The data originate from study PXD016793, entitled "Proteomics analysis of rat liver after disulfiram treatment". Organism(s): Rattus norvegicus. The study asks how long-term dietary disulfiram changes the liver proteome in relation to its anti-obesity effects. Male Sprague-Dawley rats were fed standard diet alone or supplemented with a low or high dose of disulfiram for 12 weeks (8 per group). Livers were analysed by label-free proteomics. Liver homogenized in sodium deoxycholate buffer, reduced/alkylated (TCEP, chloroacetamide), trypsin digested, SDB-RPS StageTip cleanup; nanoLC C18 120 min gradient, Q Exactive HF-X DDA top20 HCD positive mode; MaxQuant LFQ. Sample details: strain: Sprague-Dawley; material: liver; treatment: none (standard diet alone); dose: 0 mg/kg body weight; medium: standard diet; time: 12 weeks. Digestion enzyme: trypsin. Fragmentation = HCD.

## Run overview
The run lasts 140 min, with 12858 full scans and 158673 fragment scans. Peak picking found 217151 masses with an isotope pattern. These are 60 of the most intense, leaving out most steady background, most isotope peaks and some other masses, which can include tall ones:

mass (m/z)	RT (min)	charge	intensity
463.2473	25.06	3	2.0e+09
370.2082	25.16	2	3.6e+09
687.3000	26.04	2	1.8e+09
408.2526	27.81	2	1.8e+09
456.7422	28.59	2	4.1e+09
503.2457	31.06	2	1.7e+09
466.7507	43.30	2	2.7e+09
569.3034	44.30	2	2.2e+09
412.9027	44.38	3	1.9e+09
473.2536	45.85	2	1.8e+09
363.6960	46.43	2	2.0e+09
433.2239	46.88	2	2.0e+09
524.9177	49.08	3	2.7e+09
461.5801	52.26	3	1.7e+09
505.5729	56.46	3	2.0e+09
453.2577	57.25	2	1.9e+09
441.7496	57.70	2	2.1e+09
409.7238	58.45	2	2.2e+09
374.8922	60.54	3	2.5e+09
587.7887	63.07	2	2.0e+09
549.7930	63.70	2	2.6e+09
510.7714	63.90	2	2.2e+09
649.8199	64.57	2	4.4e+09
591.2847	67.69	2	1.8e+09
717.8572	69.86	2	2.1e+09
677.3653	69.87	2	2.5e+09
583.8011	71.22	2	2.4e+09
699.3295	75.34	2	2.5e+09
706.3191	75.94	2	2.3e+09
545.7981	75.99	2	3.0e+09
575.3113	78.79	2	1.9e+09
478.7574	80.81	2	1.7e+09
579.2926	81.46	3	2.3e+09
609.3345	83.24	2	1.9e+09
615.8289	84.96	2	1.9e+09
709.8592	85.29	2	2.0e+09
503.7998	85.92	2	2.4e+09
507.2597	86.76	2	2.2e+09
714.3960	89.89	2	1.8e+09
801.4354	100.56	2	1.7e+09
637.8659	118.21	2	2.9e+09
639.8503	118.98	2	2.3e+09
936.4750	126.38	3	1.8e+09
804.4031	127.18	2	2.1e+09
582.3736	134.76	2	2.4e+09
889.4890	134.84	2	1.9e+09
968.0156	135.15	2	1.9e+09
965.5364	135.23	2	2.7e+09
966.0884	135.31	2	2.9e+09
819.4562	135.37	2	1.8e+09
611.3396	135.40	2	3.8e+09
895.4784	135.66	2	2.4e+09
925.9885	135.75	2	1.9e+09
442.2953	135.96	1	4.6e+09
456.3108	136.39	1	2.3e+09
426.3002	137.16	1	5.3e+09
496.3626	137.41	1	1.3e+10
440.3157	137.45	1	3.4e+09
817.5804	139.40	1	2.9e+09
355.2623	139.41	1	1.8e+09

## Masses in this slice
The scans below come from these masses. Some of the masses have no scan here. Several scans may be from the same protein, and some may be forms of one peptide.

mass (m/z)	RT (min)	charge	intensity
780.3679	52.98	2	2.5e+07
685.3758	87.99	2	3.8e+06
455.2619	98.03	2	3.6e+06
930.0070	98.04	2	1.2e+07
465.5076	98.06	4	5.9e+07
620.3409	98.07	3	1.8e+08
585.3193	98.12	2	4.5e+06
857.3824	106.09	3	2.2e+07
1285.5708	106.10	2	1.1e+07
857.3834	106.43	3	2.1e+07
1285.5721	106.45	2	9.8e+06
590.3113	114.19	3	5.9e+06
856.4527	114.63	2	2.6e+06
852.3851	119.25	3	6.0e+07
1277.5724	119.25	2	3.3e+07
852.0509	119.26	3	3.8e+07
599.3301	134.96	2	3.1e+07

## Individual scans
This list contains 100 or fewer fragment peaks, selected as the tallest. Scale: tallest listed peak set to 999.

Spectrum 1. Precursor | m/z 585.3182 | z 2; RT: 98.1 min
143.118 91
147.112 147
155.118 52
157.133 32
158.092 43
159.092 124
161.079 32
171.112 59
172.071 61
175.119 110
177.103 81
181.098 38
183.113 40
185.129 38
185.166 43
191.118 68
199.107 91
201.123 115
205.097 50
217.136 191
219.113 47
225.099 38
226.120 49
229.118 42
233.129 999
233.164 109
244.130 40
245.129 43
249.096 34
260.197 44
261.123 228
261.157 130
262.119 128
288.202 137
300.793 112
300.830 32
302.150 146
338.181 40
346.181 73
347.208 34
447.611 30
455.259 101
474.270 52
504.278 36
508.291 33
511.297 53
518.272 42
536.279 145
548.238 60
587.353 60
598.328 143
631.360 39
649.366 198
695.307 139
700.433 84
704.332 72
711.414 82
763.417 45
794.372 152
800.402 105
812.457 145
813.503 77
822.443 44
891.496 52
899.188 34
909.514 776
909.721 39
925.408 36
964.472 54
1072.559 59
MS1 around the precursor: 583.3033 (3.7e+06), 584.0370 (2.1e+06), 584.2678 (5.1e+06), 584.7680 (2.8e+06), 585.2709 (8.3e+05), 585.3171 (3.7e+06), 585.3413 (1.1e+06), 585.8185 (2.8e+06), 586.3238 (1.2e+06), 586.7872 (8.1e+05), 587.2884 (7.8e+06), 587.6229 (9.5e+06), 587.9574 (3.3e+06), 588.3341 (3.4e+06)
Candidate: PYPTISHINK 99%
Identified fragments: 147.11 = y1, 171.11 = internal PT-CO, 181.10 = internal PT-H2O, 183.11 = internal IS-H2O, 199.11 = internal PT, 201.12 = internal IS, 225.10 = internal SH, 233.13 = a2, 244.13 = y2-NH3, 261.12 = b2, 261.16 = y2, 338.18 = internal ISH, 347.21 = y6-H2O++, 455.26 = y8++, 511.30 = y4, 536.28 = internal PTISH, 598.33 = y5, 649.37 = internal PTISHI, 711.41 = y6, 812.46 = y7, 891.50 = y8-H2O, 909.51 = y8, 1072.56 = y9

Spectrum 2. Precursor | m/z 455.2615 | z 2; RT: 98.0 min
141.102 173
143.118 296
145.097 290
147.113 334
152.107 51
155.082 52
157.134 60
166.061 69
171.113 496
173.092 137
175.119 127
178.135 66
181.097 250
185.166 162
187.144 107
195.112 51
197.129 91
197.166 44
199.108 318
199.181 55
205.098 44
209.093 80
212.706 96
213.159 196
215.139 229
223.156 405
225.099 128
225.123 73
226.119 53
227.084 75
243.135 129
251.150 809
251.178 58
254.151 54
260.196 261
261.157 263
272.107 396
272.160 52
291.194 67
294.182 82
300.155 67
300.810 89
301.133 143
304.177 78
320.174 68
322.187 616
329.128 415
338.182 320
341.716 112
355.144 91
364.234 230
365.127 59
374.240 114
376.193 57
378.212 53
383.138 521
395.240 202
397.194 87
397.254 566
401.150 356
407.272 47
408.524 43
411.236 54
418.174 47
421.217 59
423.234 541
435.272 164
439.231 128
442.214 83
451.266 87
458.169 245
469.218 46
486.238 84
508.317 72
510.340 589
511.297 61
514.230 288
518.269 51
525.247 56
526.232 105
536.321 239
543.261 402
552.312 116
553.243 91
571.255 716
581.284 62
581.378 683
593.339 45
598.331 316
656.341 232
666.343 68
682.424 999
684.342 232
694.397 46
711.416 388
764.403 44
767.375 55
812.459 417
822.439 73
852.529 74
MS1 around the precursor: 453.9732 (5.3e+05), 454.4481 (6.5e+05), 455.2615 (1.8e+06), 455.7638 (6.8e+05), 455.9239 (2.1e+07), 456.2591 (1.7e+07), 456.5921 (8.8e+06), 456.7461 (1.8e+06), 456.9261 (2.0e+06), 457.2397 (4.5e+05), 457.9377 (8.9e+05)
Compared with scan 1, this peptide measures about 260.11 Da lighter. Shared peaks include that scan's y1, y2, y4, y5, y6 and y7.
Candidate: PTISHINK 99%
Identified fragments: 147.11 = y1, 171.11 = a2, 181.10 = b2-H2O, 199.11 = b2, 261.16 = y2, 294.18 = b3-H2O, 374.24 = y3, 511.30 = y4, 518.27 = b5-H2O, 598.33 = y5, 711.42 = y6, 812.46 = y7

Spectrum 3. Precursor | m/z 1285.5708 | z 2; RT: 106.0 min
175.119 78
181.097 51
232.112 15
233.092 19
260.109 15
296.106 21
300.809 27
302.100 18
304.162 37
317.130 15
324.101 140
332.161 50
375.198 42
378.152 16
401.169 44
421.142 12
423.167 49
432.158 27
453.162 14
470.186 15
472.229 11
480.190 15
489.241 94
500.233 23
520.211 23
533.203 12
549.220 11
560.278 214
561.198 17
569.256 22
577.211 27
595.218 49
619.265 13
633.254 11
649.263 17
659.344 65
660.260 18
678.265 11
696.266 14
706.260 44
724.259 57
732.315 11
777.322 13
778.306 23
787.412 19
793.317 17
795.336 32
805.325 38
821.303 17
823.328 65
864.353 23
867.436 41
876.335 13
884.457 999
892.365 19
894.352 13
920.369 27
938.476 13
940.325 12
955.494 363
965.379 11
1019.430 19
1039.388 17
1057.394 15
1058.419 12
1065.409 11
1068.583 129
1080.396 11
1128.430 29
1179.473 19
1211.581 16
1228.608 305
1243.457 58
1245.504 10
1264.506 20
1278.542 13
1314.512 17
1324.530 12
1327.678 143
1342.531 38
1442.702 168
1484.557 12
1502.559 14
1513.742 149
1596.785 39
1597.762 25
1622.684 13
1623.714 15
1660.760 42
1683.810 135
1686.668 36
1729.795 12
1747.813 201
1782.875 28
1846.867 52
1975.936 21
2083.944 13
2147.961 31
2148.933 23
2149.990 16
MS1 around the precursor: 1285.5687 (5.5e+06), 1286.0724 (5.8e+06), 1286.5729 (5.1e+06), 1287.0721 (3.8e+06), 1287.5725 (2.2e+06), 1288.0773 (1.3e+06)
Candidate: YC[+57.0215]VGDEVSM[+15.9949]ADVC[+57.0215]LAPQVANAER 99%
Identified fragments: 175.12 = y1, 296.11 = a2, 302.10 = internal GDE, 304.16 = y2, 324.10 = b2, 375.20 = y3, 401.17 = internal VGDE, 423.17 = b3, 432.16 = internal C[+57.0215]VGD, 480.19 = b4, 489.24 = y4, 560.28 = y5, 577.21 = b5-H2O, 595.22 = b5, 659.34 = y6, 696.27 = a6, 724.26 = b6, 787.41 = y7, 795.34 = a7, 805.33 = b7-H2O, 823.33 = b7, 867.44 = y8-NH3, 884.46 = y8, 938.48 = y9-NH3, 955.49 = y9, 1039.39 = b9-H2O, 1057.39 = b9, 1068.58 = y10, 1128.43 = b10, 1211.58 = y11-NH3, 1228.61 = y11, 1243.46 = b11, 1327.68 = y12, 1342.53 = b12, 1442.70 = y13, 1484.56 = b13-H2O, 1502.56 = b13, 1513.74 = y14, 1596.79 = y15-CH4SO, 1622.68 = b15-CH4SO, 1683.81 = y16-CH4SO, 1686.67 = b15, 1729.80 = y16-H2O, 1747.81 = y16, 1782.88 = y17-CH4SO, 1846.87 = y17, 1975.94 = y18, 2147.96 = y20

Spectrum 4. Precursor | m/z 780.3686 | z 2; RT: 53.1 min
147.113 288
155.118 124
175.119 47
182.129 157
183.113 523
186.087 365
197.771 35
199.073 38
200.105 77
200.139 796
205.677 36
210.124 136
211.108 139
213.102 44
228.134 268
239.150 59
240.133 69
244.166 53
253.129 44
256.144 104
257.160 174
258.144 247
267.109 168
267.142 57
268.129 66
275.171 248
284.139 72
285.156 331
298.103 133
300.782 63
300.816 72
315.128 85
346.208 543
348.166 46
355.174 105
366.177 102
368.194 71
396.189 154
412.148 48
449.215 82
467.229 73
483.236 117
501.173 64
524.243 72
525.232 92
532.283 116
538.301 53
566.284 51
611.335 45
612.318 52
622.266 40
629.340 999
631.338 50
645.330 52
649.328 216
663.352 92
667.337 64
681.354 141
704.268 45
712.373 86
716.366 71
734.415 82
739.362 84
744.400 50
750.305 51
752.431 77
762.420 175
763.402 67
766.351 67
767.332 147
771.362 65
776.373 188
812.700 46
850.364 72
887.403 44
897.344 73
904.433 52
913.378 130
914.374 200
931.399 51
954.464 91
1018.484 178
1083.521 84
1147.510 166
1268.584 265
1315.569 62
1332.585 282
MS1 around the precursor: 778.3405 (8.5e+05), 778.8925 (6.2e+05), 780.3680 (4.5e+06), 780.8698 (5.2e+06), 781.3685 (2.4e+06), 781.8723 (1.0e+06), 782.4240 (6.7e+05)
Candidate: QVGQENQM[+15.9949]PWAQK 99%
Identified fragments: 147.11 = y1, 186.09 = internal GQ, 200.11 = internal AQ, 200.14 = a2, 210.12 = b2-H2O, 211.11 = b2-NH3, 228.13 = b2, 256.14 = internal PW-CO, 257.16 = a3, 258.14 = y2-NH3, 267.14 = b3-H2O, 268.13 = b3-NH3, 275.17 = y2, 284.14 = internal PW, 285.16 = b3, 315.13 = internal GQE, 346.21 = y3, 355.17 = internal PWA, 396.19 = b4-NH3, 483.24 = internal PWAQ, 524.24 = b5-H2O, 525.23 = b5-NH3, 532.28 = y4, 612.32 = y5-NH3, 629.34 = y5, 712.37 = y6-CH4SO, 766.35 = b7-H2O, 767.33 = b7-NH3, 771.36 = prec-H2O++, 776.37 = y6, 887.40 = y7-NH3, 904.43 = y7, 913.38 = b8-H2O, 914.37 = b8-NH3, 931.40 = b8, 1018.48 = y8, 1083.52 = y9-CH4SO, 1147.51 = y9, 1315.57 = y11-NH3, 1332.59 = y11

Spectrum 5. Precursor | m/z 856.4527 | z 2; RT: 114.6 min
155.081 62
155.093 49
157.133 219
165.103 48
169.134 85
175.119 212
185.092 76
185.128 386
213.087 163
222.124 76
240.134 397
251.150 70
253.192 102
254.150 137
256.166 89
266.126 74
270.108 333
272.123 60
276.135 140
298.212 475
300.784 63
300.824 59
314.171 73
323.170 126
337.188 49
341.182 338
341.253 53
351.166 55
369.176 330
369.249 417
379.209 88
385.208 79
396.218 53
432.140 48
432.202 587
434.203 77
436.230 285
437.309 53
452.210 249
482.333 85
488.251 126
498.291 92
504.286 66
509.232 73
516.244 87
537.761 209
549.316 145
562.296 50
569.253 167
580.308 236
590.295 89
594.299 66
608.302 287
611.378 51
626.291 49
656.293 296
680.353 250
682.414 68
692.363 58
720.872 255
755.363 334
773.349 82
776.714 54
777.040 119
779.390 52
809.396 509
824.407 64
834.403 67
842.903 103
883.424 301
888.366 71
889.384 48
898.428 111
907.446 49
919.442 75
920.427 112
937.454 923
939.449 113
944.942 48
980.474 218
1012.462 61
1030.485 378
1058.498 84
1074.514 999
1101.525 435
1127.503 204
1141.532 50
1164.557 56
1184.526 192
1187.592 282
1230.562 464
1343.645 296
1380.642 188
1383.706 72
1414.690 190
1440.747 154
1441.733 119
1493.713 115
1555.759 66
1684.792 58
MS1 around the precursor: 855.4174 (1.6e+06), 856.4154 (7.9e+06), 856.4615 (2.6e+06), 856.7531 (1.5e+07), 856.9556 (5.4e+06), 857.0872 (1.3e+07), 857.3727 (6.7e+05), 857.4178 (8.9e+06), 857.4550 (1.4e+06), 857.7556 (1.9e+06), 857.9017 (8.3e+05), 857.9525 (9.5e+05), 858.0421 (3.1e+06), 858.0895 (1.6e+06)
Candidate: ALLALEAFQVSHPC[+57.0215]R 99%
Identified fragments: 157.13 = a2, 175.12 = y1, 185.13 = b2, 298.21 = b3, 314.17 = internal ALE, 341.25 = a4, 369.25 = b4, 385.21 = internal ALEA, 432.20 = y3, 482.33 = b5, 611.38 = b6, 656.29 = y5, 682.41 = b7, 755.36 = y6, 883.42 = y7, 1030.49 = y8, 1101.53 = y9, 1230.56 = y10, 1343.65 = y11, 1414.69 = y12

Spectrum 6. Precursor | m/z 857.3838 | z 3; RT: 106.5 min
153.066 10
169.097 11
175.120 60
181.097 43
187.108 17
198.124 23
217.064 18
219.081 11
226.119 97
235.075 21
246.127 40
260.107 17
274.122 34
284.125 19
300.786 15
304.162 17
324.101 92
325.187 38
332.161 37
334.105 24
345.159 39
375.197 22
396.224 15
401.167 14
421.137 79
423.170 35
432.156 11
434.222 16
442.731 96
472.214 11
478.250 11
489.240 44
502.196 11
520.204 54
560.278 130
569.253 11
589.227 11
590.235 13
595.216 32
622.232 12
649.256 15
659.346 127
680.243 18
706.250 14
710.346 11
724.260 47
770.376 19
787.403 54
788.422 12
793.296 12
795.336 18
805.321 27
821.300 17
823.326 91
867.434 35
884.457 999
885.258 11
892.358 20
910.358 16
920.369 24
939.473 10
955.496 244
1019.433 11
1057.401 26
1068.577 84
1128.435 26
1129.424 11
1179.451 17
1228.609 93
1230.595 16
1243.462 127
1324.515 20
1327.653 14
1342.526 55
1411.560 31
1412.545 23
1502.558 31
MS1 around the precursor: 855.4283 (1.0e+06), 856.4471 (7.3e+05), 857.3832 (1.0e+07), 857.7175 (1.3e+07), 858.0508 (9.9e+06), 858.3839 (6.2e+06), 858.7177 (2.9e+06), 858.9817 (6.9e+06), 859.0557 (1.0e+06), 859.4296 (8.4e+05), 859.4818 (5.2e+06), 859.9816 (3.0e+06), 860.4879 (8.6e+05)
The same neutral mass as scan 3, in a different charge state and at about the same time. Shared peaks include that scan's y4, y5, y6, y7, y8, y9, y10 and y11.
Candidate: YC[+57.0215]VGDEVSM[+15.9949]ADVC[+57.0215]LAPQVANAER 99%
Identified fragments: 169.10 = internal AP, 175.12 = y1, 187.11 = internal VS, 198.12 = internal PQ-CO, 217.06 = internal SM[+15.9949]-H2O, 219.08 = internal M[+15.9949]A, 226.12 = internal PQ, 235.08 = internal SM[+15.9949], 246.13 = internal C[+57.0215]L-CO, 260.11 = internal C[+57.0215]V, 274.12 = internal C[+57.0215]L, 304.16 = y2, 324.10 = b2, 325.19 = internal PQV, 334.11 = internal M[+15.9949]AD, 345.16 = internal C[+57.0215]LA, 375.20 = y3, 396.22 = internal APQV, 401.17 = internal VGDE, 421.14 = internal SM[+15.9949]AD, 423.17 = b3, 432.16 = internal C[+57.0215]VGD, 434.22 = y8-NH3++, 442.73 = y8++, 472.21 = y4-NH3, 478.25 = y9++, 489.24 = y4, 560.28 = y5, 595.22 = b5, 659.35 = y6, 706.25 = b6-H2O, 724.26 = b6, 770.38 = y7-NH3, 787.40 = y7, 795.34 = a7, 805.32 = b7-H2O, 823.33 = b7, 867.43 = y8-NH3, 884.46 = y8, 910.36 = b8, 955.50 = y9, 1057.40 = b9, 1068.58 = y10, 1128.44 = b10, 1228.61 = y11, 1243.46 = b11, 1324.52 = b12-H2O, 1342.53 = b12, 1502.56 = b13

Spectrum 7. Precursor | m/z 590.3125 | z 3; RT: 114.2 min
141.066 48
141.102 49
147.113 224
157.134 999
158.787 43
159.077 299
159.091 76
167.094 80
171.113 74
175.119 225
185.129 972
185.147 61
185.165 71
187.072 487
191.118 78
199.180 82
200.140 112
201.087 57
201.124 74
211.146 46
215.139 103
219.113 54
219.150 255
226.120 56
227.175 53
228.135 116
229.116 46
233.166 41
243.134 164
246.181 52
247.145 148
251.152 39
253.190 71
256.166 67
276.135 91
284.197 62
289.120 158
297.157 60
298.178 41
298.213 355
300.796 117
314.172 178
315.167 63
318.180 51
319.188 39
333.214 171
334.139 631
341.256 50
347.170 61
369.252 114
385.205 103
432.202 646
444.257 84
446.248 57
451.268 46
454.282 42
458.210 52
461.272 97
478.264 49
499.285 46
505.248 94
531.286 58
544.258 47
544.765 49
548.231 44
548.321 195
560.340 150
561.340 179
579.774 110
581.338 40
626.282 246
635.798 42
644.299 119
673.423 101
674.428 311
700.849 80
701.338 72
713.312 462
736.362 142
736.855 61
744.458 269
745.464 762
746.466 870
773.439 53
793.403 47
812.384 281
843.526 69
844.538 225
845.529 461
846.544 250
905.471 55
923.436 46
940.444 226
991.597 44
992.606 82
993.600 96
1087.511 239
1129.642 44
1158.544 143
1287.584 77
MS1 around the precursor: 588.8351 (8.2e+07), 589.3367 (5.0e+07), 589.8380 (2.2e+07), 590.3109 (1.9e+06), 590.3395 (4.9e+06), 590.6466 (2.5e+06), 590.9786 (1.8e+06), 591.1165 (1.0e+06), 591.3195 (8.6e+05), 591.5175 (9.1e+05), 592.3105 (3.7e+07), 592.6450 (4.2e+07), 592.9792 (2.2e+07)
Compared with scan 5, the neutral mass is about 57.02 Da heavier. Recurring here: scan 5's b2, b3, b4, y1 and y3. Moved by the same mass: that scan's y5 to 713.31, y6 to 812.38, y7 to 940.44, y8 to 1087.51, y9 to 1158.54.
Candidate: ALLALEAFQVSH[+57.0215]PC[+57.0215]R 90%
Identified fragments: 157.13 = a2, 175.12 = y1, 185.13 = b2, 297.16 = internal QVS-H2O, 298.21 = b3, 314.17 = internal ALE, 315.17 = internal QVS, 341.26 = a4, 347.17 = internal AFQ, 369.25 = b4, 385.21 = internal ALEA, 432.20 = y3, 544.26 = y8++, 544.77 = y8++ iso1, 579.77 = y9++, 626.28 = y4, 644.30 = y10++, 700.85 = y11++, 713.31 = y5, 736.36 = y12++, 812.38 = y6, 940.44 = y7, 1087.51 = y8, 1158.54 = y9, 1287.58 = y10

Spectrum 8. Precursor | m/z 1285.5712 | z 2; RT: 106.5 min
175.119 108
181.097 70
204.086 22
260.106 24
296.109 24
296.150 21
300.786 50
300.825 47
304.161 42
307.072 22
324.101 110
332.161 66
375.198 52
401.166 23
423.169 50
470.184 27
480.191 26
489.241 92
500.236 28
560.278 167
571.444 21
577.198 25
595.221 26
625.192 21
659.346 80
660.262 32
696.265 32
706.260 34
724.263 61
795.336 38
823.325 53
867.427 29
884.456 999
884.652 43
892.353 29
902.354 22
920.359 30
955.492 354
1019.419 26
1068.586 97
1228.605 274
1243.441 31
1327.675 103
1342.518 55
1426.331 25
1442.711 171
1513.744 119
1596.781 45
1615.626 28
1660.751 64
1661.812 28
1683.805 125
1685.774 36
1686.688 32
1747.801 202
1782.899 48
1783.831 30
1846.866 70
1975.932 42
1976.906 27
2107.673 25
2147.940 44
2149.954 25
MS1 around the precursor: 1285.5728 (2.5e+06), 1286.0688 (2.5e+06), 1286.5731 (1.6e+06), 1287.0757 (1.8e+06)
Same precursor as scan 3. The peaks in common include scan 3's y11, y12, y13, y14, y16, y17, y18 and y20.
Candidate: YC[+57.0215]VGDEVSM[+15.9949]ADVC[+57.0215]LAPQVANAER 99%
Identified fragments: 175.12 = y1, 260.11 = internal C[+57.0215]V, 296.11 = a2, 304.16 = y2, 324.10 = b2, 375.20 = y3, 401.17 = internal VGDE, 423.17 = b3, 480.19 = b4, 489.24 = y4, 560.28 = y5, 577.20 = b5-H2O, 595.22 = b5, 659.35 = y6, 696.27 = a6, 706.26 = b6-H2O, 724.26 = b6, 795.34 = a7, 823.33 = b7, 867.43 = y8-NH3, 884.46 = y8, 892.35 = b8-H2O, 955.49 = y9, 1068.59 = y10, 1228.61 = y11, 1243.44 = b11, 1327.68 = y12, 1342.52 = b12, 1442.71 = y13, 1513.74 = y14, 1596.78 = y15-CH4SO, 1615.63 = b14, 1660.75 = y15, 1683.81 = y16-CH4SO, 1686.69 = b15, 1747.80 = y16, 1846.87 = y17, 1975.93 = y18, 2147.94 = y20

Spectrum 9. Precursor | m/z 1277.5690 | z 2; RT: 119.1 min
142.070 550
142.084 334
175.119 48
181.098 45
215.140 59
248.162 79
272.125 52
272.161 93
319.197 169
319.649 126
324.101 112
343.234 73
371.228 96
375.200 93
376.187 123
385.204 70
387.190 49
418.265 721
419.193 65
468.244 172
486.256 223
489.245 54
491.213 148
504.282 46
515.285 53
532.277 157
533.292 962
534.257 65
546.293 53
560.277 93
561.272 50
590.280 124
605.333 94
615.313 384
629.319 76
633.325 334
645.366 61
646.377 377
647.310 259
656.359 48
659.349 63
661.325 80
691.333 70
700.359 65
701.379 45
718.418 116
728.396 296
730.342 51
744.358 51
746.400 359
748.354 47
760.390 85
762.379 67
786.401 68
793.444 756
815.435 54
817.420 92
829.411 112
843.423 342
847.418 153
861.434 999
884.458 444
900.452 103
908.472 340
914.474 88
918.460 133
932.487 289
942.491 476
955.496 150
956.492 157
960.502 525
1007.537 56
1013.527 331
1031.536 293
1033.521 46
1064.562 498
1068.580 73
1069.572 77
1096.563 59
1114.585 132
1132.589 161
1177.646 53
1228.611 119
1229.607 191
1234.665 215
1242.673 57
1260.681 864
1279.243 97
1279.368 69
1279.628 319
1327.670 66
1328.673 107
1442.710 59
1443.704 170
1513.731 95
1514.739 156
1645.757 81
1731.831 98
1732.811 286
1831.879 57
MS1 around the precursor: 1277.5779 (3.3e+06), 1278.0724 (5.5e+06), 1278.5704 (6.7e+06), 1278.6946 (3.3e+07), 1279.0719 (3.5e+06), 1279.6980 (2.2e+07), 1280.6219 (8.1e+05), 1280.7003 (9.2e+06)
Relative to scan 3, this peptide measures about 16.00 Da lighter. Shared peaks include that scan's y6, y8, y9, y10, y11, y12, y13 and y14. Moved by the same mass: scan 3's y16 to 1731.83.
Candidate: YC[+57.0215]VGDEVSMADVC[+57.0215]LAPQVANAER 90%
Identified fragments: 175.12 = y1, 324.10 = b2, 375.20 = y3, 489.25 = y4, 560.28 = y5, 659.35 = y6, 884.46 = y8, 955.50 = y9, 956.49 = y9 iso1, 1068.58 = y10, 1228.61 = y11, 1327.67 = y12, 1442.71 = y13, 1513.73 = y14, 1514.74 = y14 iso1, 1731.83 = y16

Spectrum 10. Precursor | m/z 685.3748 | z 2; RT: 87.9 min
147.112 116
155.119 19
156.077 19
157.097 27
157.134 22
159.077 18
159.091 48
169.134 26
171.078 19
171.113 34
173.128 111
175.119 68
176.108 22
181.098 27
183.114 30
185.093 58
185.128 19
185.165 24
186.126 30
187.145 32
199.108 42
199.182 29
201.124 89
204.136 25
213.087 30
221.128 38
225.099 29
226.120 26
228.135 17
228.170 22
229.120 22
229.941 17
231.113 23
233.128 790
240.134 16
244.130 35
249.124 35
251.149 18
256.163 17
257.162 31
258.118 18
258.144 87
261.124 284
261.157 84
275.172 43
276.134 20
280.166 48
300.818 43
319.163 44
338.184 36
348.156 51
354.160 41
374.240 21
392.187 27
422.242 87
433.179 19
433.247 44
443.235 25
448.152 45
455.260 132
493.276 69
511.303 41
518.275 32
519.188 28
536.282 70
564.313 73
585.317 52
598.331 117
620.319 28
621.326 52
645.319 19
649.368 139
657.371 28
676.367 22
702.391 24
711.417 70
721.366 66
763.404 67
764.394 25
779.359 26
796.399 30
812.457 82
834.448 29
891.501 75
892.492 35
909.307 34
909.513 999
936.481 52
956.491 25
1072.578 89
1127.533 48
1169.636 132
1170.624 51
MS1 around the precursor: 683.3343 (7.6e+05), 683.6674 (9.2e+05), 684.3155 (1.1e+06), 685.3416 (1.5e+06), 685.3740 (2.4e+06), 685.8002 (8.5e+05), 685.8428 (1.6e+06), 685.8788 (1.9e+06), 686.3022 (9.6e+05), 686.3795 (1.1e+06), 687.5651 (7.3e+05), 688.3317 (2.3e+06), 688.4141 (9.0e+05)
Relative to scan 1, the neutral mass is about 200.11 Da heavier. Recurring here: that scan's y2, y4, y5, y6, y7, y8, y8++ and y9.
Candidate: LSPYPTISHINK 99%
Identified fragments: 147.11 = y1, 157.10 = internal SP-CO, 171.11 = internal PT-CO, 173.13 = a2, 181.10 = internal PT-H2O, 183.11 = b2-H2O, 185.09 = internal SP, 199.11 = internal PT, 201.12 = b2, 225.10 = internal SH, 228.14 = internal IN, 233.13 = internal PY-CO, 244.13 = y2-NH3, 251.15 = internal HI, 261.12 = internal PY, 261.16 = y2, 280.17 = b3-H2O, 338.18 = internal ISH, 348.16 = internal SPY, 374.24 = y3, 443.24 = b4-H2O, 455.26 = y8++, 511.30 = y4, 536.28 = internal PTISH, 585.32 = y10++, 598.33 = y5, 620.32 = y11-NH3++, 649.37 = internal PTISHI, 676.37 = prec-H2O++, 711.42 = y6, 812.46 = y7, 891.50 = y8-H2O, 892.49 = y8-NH3, 909.51 = y8, 1072.58 = y9, 1169.64 = y10

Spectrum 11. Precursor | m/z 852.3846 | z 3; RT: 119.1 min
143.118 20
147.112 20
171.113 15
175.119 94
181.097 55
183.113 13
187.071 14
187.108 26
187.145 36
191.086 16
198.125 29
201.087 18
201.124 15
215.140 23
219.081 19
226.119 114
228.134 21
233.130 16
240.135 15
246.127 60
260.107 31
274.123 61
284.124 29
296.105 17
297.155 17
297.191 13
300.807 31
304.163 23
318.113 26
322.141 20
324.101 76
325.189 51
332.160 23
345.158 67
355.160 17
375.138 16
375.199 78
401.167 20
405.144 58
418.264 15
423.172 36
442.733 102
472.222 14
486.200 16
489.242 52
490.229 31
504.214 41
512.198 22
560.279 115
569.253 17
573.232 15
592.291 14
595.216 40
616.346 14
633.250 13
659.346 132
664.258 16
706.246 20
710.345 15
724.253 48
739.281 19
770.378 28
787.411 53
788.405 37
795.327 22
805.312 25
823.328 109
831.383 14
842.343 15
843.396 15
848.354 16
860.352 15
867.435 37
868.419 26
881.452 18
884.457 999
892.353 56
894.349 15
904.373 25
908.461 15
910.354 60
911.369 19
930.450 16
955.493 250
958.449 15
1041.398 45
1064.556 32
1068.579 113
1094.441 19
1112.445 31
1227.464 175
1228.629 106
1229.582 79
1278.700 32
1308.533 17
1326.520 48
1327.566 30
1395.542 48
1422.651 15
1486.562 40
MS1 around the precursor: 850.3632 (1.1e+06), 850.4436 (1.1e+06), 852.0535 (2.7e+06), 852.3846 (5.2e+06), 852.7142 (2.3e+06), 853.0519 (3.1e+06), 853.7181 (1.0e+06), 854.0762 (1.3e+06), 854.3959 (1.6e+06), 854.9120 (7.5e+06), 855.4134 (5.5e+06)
Candidate: YC[+57.0215]VGDEVSMADVC[+57.0215]LAPQVANAER isolated at M+1 99%
Identified fragments: 143.12 = internal VA-CO, 171.11 = internal VA, 175.12 = y1, 187.07 = internal AD, 187.11 = internal VS, 191.09 = internal SM-CO, 198.13 = internal PQ-CO, 201.09 = internal AE, 219.08 = internal SM, 226.12 = internal PQ, 228.13 = internal QV, 246.13 = internal C[+57.0215]L-CO, 260.11 = internal C[+57.0215]V, 274.12 = internal C[+57.0215]L, 296.11 = a2, 297.16 = internal APQ, 304.16 = y2, 318.11 = internal MAD, 324.10 = b2, 325.19 = internal PQV, 345.16 = internal C[+57.0215]LA, 375.20 = y3, 401.17 = internal VGDE, 405.14 = internal SMAD, 423.17 = b3, 442.73 = y8++, 489.24 = y4, 560.28 = y5, 595.22 = b5, 659.35 = y6, 706.25 = b6-H2O, 724.25 = b6, 770.38 = y7-NH3, 787.41 = y7, 805.31 = b7-H2O, 823.33 = b7, 867.44 = y8-NH3, 884.46 = y8, 892.35 = b8-H2O, 910.35 = b8, 955.49 = y9, 1041.40 = b9, 1068.58 = y10, 1094.44 = b10-H2O, 1112.45 = b10, 1227.46 = b11, 1308.53 = b12-H2O, 1326.52 = b12, 1486.56 = b13

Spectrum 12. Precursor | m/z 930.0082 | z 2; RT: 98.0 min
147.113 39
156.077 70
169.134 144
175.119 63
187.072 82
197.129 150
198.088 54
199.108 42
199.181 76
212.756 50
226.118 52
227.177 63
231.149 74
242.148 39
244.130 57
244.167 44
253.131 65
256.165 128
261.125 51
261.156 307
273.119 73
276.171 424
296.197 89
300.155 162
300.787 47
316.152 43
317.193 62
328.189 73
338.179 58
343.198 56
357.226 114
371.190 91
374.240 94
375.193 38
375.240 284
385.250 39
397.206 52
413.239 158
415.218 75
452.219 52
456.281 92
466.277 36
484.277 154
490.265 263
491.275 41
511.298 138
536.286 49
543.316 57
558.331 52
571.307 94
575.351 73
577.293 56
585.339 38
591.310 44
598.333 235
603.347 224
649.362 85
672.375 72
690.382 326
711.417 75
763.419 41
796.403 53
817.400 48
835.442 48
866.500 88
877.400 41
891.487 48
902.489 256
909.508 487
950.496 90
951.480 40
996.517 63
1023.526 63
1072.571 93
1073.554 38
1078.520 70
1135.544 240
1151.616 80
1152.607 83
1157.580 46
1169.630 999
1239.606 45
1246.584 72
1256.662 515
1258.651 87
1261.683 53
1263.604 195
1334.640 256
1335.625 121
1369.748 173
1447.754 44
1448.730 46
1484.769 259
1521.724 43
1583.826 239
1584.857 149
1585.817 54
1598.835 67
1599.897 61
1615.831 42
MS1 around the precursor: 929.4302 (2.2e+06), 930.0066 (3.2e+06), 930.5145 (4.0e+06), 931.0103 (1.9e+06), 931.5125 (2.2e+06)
Against scan 10, the neutral mass is about 489.27 Da heavier. Recurring here: that scan's y2, y3, y4, y5, y6, y8, y9 and y10. Shifted by that mass: that scan's b2 to 690.38 (b6 here).
Candidate: FKVDLSPYPTISHINK 99%
Identified fragments: 147.11 = y1, 199.11 = internal PT, 244.13 = y2-NH3, 261.13 = internal PY, 261.16 = y2, 276.17 = b2, 316.15 = internal DLS, 328.19 = internal VDL, 338.18 = internal ISH, 343.20 = internal KVD, 357.23 = b3-H2O, 374.24 = y3, 375.24 = b3, 415.22 = internal VDLS, 456.28 = internal KVDL, 490.27 = b4, 511.30 = y4, 536.29 = internal PTISH, 575.35 = a5, 585.34 = b5-H2O, 598.33 = y5, 603.35 = b5, 649.36 = internal PTISHI, 672.38 = b6-H2O, 690.38 = b6, 711.42 = y6, 909.51 = y8, 950.50 = b8, 1072.57 = y9, 1151.62 = y10-H2O, 1152.61 = y10-NH3, 1169.63 = y10, 1256.66 = y11, 1261.68 = b11, 1369.75 = y12, 1484.77 = y13, 1583.83 = y14
Likely also present: LLGEIAQGNENYAGIAAR/2 at m/z 930.48, with 175.12 = y1, 227.18 = b2, 317.19 = y3, 413.24 = b4, 558.33 = y6, 835.44 = y8, 1078.52 = y10, 1135.54 = y11, 1263.60 = y12, 1334.64 = y13

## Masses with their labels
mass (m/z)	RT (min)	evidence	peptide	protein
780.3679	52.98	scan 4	QVGQENQM[+15.9949]PWAQK	Gstz1
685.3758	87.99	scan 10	LSPYPTISHINK	Gstz1
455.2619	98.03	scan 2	PTISHINK	Gstz1
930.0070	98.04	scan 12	FKVDLSPYPTISHINK	Gstz1
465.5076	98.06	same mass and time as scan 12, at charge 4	FKVDLSPYPTISHINK	Gstz1
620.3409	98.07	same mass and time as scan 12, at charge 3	FKVDLSPYPTISHINK	Gstz1
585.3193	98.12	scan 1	PYPTISHINK	Gstz1
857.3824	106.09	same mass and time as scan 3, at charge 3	YC[+57.0215]VGDEVSM[+15.9949]ADVC[+57.0215]LAPQVANAER	Gstz1
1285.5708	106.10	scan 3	YC[+57.0215]VGDEVSM[+15.9949]ADVC[+57.0215]LAPQVANAER	Gstz1
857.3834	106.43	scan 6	YC[+57.0215]VGDEVSM[+15.9949]ADVC[+57.0215]LAPQVANAER	Gstz1
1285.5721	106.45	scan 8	YC[+57.0215]VGDEVSM[+15.9949]ADVC[+57.0215]LAPQVANAER	Gstz1
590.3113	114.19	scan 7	ALLALEAFQVSH[+57.0215]PC[+57.0215]R	Gstz1
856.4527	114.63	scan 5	ALLALEAFQVSHPC[+57.0215]R	Gstz1
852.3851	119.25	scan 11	YC[+57.0215]VGDEVSMADVC[+57.0215]LAPQVANAER isolated at M+1	Gstz1
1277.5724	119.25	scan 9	YC[+57.0215]VGDEVSMADVC[+57.0215]LAPQVANAER	Gstz1
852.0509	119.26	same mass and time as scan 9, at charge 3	YC[+57.0215]VGDEVSMADVC[+57.0215]LAPQVANAER	Gstz1
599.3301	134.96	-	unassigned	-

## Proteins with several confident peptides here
- Scans 1, 2, 3, 4, 5, 6, 7, 8, 9, 10, 11 and 12: 7 peptides of Maleylacetoacetate isomerase (Gstz1, P57113). These scans cover residues 121-133 and 153-206 of its 216 residues.